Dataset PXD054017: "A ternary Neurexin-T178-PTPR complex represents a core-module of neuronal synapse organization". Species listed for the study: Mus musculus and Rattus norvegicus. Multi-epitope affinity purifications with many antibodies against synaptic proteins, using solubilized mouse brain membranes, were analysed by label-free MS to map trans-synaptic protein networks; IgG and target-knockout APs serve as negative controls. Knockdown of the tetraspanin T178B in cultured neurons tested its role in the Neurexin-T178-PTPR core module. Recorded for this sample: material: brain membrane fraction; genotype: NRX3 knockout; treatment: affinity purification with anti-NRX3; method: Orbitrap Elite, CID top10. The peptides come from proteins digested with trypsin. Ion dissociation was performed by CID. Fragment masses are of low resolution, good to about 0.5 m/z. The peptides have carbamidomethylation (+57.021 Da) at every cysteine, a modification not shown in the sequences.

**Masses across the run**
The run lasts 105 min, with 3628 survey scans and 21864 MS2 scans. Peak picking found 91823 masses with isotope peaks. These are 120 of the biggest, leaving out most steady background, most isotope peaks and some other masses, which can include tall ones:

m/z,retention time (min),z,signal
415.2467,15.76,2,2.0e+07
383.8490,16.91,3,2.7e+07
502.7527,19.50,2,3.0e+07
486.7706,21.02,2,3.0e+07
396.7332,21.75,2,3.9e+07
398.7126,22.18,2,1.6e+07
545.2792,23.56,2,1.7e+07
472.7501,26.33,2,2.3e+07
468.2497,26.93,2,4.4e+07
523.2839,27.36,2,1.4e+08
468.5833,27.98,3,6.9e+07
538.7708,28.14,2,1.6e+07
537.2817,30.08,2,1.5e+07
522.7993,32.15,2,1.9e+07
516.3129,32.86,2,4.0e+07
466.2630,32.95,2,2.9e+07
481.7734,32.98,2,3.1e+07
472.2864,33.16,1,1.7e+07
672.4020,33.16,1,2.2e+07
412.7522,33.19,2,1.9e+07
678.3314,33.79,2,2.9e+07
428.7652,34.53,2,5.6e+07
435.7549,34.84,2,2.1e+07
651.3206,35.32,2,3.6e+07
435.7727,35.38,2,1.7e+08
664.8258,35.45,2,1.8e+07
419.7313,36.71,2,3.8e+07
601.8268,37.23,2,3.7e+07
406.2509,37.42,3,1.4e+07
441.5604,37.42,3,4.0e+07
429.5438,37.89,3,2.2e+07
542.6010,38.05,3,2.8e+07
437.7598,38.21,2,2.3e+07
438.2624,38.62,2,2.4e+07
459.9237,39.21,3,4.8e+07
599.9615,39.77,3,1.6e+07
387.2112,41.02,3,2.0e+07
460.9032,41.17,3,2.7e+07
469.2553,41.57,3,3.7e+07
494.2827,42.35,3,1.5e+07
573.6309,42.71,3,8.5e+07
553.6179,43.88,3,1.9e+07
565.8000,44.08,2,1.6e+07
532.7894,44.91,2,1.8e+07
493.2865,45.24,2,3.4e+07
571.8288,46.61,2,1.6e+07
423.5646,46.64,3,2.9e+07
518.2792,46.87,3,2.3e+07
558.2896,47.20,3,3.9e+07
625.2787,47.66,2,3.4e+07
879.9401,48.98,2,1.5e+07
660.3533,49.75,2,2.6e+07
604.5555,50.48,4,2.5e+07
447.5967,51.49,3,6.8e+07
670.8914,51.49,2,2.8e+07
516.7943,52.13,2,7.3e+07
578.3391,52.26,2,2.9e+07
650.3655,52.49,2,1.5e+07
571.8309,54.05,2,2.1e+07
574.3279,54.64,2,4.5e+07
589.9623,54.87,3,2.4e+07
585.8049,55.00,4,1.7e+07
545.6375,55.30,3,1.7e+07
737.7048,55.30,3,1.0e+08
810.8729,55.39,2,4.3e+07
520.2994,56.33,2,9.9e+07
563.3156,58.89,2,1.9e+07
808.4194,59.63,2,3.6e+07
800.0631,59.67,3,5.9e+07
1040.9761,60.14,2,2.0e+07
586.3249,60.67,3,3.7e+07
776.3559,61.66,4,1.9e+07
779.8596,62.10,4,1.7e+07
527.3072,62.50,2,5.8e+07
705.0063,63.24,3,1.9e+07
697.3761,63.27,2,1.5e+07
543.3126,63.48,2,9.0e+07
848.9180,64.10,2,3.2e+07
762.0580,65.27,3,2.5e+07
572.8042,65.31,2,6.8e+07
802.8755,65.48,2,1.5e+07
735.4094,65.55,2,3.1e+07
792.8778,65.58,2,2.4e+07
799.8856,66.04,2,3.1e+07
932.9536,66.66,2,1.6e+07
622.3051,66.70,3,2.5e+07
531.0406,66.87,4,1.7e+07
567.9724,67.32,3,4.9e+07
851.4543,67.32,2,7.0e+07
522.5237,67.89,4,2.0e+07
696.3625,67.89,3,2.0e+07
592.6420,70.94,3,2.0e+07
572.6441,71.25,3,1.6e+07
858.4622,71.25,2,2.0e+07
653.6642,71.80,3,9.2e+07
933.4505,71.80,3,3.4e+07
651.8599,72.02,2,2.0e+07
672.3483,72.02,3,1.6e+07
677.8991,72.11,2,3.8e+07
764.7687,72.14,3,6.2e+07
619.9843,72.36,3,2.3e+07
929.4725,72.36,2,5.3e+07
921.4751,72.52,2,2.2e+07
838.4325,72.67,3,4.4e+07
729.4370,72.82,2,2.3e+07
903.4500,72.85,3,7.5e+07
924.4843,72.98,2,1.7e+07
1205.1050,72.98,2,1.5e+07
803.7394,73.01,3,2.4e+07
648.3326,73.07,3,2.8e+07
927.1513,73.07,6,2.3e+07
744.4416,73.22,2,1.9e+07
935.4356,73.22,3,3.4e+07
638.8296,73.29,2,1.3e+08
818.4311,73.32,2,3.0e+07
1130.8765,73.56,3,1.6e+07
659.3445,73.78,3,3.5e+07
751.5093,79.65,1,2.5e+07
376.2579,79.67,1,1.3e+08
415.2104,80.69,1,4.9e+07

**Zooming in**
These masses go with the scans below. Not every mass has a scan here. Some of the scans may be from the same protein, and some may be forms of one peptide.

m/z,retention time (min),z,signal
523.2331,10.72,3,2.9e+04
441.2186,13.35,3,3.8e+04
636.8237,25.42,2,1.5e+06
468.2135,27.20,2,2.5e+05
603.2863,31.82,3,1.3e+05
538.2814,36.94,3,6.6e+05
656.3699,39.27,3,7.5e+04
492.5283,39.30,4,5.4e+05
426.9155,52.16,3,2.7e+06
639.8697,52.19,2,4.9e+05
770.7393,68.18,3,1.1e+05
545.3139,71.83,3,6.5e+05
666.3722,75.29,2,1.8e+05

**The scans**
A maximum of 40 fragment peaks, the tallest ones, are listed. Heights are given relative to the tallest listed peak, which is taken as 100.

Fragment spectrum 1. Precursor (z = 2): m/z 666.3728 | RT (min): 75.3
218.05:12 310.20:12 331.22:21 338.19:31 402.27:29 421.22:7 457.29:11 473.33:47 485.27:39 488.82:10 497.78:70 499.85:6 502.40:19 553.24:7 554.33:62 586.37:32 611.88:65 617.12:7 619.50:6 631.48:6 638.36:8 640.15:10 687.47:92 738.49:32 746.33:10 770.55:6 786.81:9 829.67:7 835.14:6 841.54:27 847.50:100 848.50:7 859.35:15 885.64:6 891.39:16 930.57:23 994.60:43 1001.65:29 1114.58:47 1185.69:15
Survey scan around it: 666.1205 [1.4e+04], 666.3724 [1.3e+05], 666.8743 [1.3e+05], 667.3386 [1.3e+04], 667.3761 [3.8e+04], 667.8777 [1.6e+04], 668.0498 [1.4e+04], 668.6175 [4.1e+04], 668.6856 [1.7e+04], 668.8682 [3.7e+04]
Fragment assignments:
y2 +AK 218.05
y3 +L 331.22
y4 +A 402.27
y5 +A 473.33
y6 +L 586.37
y7 +T 687.47
y8 +C 847.50
y9 +F 994.60
y9++ 497.78
y10++ +I 554.33
b3 +[Gln->pyro-Glu]-QII 338.19
b4 +F 485.27
b6 +CT 746.33
b7 +L 859.35
b8 +A 930.57
b9 +A 1001.65
b10 +L 1114.58
b11 +A 1185.69
y9-H2O++ 488.82
b7-H2O 841.54
a3 310.20
a4 457.29
y8 iso1 848.50
Candidate peptides:
  [Gln->pyro-Glu]-QIIFCTLAALAK	99%
Source protein: tRNA (guanine(27)-N(2))-dimethyltransferase (Trmt1l, A2RSY6, Mus musculus)

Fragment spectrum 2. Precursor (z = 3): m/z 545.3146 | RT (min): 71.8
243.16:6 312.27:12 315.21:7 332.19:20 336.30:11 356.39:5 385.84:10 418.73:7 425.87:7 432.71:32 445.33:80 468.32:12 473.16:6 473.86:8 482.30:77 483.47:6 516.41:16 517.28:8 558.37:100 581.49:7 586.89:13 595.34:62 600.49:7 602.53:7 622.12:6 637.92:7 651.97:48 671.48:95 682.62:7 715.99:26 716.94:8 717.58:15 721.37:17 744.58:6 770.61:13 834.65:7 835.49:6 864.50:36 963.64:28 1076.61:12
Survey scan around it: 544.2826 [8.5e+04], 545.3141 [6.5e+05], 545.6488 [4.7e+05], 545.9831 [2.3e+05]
Fragment assignments:
y3 +QGK 332.19
y4 +L 445.33
y5 +I 558.37
y6 +L 671.48
y6++ 336.30
y7 +V 770.61
y7++ 385.84
b2 +NK 243.16
b6 717.58
b7 +F 864.50
b7++ 432.71
b8 +V 963.64
b8++ 482.30
b9 +L 1076.61
b10++ +I 595.34
b11++ +L 651.97
b12++ +Q 715.99
b13++ +G 744.58
y3-NH3 315.21
a3 312.27
Candidate peptides:
  NKPVDYFVLILQGK	99%
Source protein: Metal transporter CNNM2 (Cnnm2, Q3TWN3, Mus musculus)

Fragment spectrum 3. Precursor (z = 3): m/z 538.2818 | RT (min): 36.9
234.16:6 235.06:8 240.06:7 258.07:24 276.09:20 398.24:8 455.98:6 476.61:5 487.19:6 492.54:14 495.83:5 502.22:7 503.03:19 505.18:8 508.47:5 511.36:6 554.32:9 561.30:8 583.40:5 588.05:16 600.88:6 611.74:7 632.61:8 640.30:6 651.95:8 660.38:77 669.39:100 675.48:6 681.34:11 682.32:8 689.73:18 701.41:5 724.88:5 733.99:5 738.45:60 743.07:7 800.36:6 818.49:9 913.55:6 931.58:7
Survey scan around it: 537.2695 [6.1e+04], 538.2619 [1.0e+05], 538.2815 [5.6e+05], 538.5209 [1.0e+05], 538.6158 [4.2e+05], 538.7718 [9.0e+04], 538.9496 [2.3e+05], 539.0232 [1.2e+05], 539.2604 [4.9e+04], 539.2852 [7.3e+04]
Fragment assignments:
y2 +EK 276.09
y4 +YD 554.32
y6++ +LK 398.24
y9++ +IQE 583.40
y11++ +NV 689.73
y12++ +P 738.45
b2 +HP 235.06
b5 +NVI 561.30
b7 +QE 818.49
b8 +L 931.58
b11++ +KYD 669.39
b12++ +E 733.99
y2-H2O 258.07
b8-H2O 913.55
b11-H2O++ 660.38
y11-NH3++ or y11-H2O++ 681.34
Candidate peptides:
  HPNVIQELKYDEK	99%
Source protein: Metal transporter CNNM2 (Cnnm2, Q3TWN3, Mus musculus)

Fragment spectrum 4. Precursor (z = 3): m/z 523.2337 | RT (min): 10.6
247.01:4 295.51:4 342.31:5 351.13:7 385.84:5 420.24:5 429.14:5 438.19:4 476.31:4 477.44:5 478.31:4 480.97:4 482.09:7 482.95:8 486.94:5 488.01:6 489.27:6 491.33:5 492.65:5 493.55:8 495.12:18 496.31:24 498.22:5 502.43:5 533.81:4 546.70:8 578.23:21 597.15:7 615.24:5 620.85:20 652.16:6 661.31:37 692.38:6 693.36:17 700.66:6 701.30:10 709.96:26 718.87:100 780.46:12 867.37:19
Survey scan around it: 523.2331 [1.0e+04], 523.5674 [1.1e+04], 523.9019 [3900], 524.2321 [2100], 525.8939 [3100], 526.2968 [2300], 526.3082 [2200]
Fragment assignments:
y4 491.33
y5 +S 578.23
y6 +D 693.36
y7 +S 780.46
y8 +S 867.37
y9++ +Q 498.22
y10++ +P 546.70
y13++ +DKT 718.87
b2 +MD 247.01
b4 +KT 476.31
b6 +PQ 701.30
b8++ +SS 438.19
y13-H2O++ 709.96
Candidate peptides:
  MDKTPQSSDSENTK	99%
Source protein: Metal transporter CNNM2 (Cnnm2, Q3TWN3, Mus musculus)

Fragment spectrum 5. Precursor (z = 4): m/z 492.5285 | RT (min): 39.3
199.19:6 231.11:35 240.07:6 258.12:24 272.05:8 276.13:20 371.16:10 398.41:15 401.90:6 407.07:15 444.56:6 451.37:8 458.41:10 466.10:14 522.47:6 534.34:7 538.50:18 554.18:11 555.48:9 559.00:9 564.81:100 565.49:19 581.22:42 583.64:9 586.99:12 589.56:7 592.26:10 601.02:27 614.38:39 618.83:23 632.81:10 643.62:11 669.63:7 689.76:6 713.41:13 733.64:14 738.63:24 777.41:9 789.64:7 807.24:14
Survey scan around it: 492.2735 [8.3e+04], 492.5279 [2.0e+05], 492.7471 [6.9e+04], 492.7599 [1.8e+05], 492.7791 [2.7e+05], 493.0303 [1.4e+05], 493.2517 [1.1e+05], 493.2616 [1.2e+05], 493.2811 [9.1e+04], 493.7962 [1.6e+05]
Compared with scan 3, this peptide measures about 354.26 Da heavier. Recurring here: that scan's y2, y4, y6++, y9++, y11++ and y12++. Shifted by that mass: scan 3's b2 to 589.56 (b5 here).
Fragment assignments:
y2 +EK 276.13
y4 +YD 554.18
y6++ +LK 398.41
y9++ +IQE 583.64
y10++ +V 632.81
y11++ +N 689.76
y12++ +P 738.63
y13++ +H 807.24
y13+++ 538.50
y14+++ +K 581.22
y15+++ +L 618.83
b5 589.56
b7++ +NV 401.90
b8++ +I 458.41
b9++ +Q 522.47
b10++ +E 586.99
b11++ +L 643.62
b14+++ +KYD 564.81
y2-H2O 258.12
y6-H2O 777.41
a2 199.19
Candidate peptides:
  LLKHPNVIQELKYDEK	99%
Source protein: Metal transporter CNNM2 (Cnnm2, Q3TWN3, Mus musculus)

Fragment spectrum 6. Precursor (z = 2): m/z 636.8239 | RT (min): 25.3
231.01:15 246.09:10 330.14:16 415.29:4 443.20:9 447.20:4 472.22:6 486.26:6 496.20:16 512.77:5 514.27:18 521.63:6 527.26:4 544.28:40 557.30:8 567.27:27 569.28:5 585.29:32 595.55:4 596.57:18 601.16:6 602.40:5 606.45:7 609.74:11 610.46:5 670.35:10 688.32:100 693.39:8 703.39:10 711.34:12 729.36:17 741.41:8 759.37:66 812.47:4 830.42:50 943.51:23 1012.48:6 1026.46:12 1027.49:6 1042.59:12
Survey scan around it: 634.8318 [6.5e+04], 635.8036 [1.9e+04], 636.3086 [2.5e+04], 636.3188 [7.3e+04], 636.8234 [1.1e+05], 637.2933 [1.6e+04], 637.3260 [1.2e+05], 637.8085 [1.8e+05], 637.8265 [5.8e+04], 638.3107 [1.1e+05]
Fragment assignments:
y4 447.20
y5 +P 544.28
y7 +GS 688.32
y8 +A 759.37
y9 +A 830.42
y10 +L 943.51
y10++ 472.22
y11 +V 1042.59
b2 +TE 231.01
b3 +V 330.14
b4 +L 443.20
b5 +A 514.27
b6 +A 585.29
b8 +GS 729.36
b11 +PGE 1012.48
y5-NH3 527.26
y7-H2O 670.35
y8-H2O 741.41
y9-H2O 812.47
y11-H2O++ 512.77
b5-H2O 496.20
b6-H2O 567.27
b8-H2O 711.34
a4 415.29
a5 486.26
a6 557.30
Candidate peptides:
  TEVLAAGSPGENK	99%
Source protein: Metal transporter CNNM2 (Cnnm2, Q3TWN3, Mus musculus)

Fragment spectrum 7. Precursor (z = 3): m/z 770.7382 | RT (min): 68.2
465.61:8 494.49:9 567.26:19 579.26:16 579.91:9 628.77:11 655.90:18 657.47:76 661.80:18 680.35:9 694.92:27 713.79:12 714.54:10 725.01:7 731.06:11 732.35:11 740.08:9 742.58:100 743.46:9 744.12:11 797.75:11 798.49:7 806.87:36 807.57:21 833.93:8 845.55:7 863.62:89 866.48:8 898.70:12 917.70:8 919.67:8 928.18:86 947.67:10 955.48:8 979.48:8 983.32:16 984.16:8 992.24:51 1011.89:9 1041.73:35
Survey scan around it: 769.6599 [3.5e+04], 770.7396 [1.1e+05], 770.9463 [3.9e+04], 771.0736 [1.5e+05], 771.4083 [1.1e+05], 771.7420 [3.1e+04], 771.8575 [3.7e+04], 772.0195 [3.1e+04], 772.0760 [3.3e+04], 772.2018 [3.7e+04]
Fragment assignments:
y6 732.35
y9++ +GVV 494.49
y11++ +GI 579.26
y12++ +V 628.77
y13++ +G 657.47
y14++ +L 713.79
y15++ +G 742.58
y16++ +E 806.87
y17++ +L 863.62
y18++ +E 928.18
y19++ +Q 992.24
y20++ +V 1041.73
y20+++ 694.92
b5-H2O 567.26
b6-H2O 680.35
b8-H2O 866.48
b9-H2O 979.48
Candidate peptides:
  EVVQELEGLGVGIGVVHAGYER	99%
Source protein: DnaJ homolog subfamily C member 16 (Dnajc16, Q80TN4, Mus musculus)

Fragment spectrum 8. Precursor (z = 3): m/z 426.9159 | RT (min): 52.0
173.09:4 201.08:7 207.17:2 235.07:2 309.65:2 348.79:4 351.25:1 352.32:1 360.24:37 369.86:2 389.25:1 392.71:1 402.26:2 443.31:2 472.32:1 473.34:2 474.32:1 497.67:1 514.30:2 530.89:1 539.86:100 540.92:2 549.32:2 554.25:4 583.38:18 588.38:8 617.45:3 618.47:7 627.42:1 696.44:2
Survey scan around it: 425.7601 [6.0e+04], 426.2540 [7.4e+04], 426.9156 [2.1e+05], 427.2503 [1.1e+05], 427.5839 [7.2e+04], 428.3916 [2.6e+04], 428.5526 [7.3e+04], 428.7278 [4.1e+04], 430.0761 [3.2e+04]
Fragment assignments:
y4 514.30
y9++ 539.86
y9+++ 360.24
y10++ +S 583.38
b2 +IS 201.08
a2 173.09
Candidate peptides:
  ISPQLLLAMHR	98%
Source protein: Metal transporter CNNM2 (Cnnm2, Q3TWN3, Mus musculus)

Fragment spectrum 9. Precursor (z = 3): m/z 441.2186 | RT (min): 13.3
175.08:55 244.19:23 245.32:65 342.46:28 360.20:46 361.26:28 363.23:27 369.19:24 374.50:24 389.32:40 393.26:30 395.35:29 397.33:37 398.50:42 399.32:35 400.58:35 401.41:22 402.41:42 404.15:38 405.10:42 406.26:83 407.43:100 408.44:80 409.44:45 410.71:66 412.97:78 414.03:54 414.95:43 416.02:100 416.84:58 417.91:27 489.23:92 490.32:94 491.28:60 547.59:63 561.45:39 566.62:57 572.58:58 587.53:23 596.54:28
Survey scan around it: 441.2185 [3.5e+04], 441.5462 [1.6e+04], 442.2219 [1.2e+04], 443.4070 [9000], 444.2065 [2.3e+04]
Fragment assignments:
y1 +R 175.08
b4 389.32
b5 +T 490.32
Candidate peptides:
  AGEMTEVLTSQR	40%
Source protein: SEC14-like protein 3 (Sec14l3, Q9Z1J8, Rattus norvegicus), if the peptide is right

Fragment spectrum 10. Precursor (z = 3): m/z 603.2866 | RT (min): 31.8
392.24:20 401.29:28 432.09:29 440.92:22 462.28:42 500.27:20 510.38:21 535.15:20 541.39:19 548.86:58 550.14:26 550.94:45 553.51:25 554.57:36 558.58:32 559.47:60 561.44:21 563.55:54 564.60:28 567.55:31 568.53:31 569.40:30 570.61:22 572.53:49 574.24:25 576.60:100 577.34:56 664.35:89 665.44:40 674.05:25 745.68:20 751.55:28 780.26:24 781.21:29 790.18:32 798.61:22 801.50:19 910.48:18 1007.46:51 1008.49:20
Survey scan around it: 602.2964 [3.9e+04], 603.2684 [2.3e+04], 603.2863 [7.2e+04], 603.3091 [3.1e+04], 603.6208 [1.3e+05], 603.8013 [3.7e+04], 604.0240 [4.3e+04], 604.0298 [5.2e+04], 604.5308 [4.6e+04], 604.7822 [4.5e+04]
Fragment assignments:
y4 462.28
y5 +D 577.34
y6 +S 664.35
y7 +H 801.50
y7++ 401.29
y13+++ 500.27
y14++ +P 798.61
b7 780.26
b9 +LN 1007.46
b12++ +HSD 674.05
y6 iso1 665.44
b9 iso1 1008.49
Candidate peptides:
  [Formyl]-SPPRPCGLNHSDSLSR	20%
  S[Formyl]PPRPCGLNHSDSLSR	15%
Localization is not certain.
Source protein: Metal transporter CNNM2 (Cnnm2, Q3TWN3, Mus musculus), if the peptide is right

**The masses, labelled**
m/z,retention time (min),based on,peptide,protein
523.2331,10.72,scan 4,MDKTPQSSDSENTK,Cnnm2
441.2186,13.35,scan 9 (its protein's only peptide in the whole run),AGEMTEVLTSQR (only a guess),"Sec14l3, if the peptide is right (rests on one peptide)"
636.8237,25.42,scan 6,TEVLAAGSPGENK,Cnnm2
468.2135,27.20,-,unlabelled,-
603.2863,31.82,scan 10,[Formyl]-SPPRPCGLNHSDSLSR (only a guess),"Cnnm2, if the peptide is right"
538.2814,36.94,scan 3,HPNVIQELKYDEK,Cnnm2
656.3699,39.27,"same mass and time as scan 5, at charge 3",LLKHPNVIQELKYDEK,Cnnm2
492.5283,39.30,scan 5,LLKHPNVIQELKYDEK,Cnnm2
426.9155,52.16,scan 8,ISPQLLLAMHR,Cnnm2
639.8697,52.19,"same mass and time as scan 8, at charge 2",ISPQLLLAMHR,Cnnm2
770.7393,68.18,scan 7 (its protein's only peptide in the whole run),EVVQELEGLGVGIGVVHAGYER,Dnajc16 (rests on one peptide)
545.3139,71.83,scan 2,NKPVDYFVLILQGK,Cnnm2
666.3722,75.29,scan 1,[Gln->pyro-Glu]-QIIFCTLAALAK,Trmt1l

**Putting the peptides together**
- Scans 2, 3, 4, 5, 6 and 8: 6 peptides of Metal transporter CNNM2 (Cnnm2, Q3TWN3, Mus musculus). These scans cover residues 620-630, 652-667, 680-693, 736-748 and 821-834 of its 875 residues. Scan 10 may belong here too.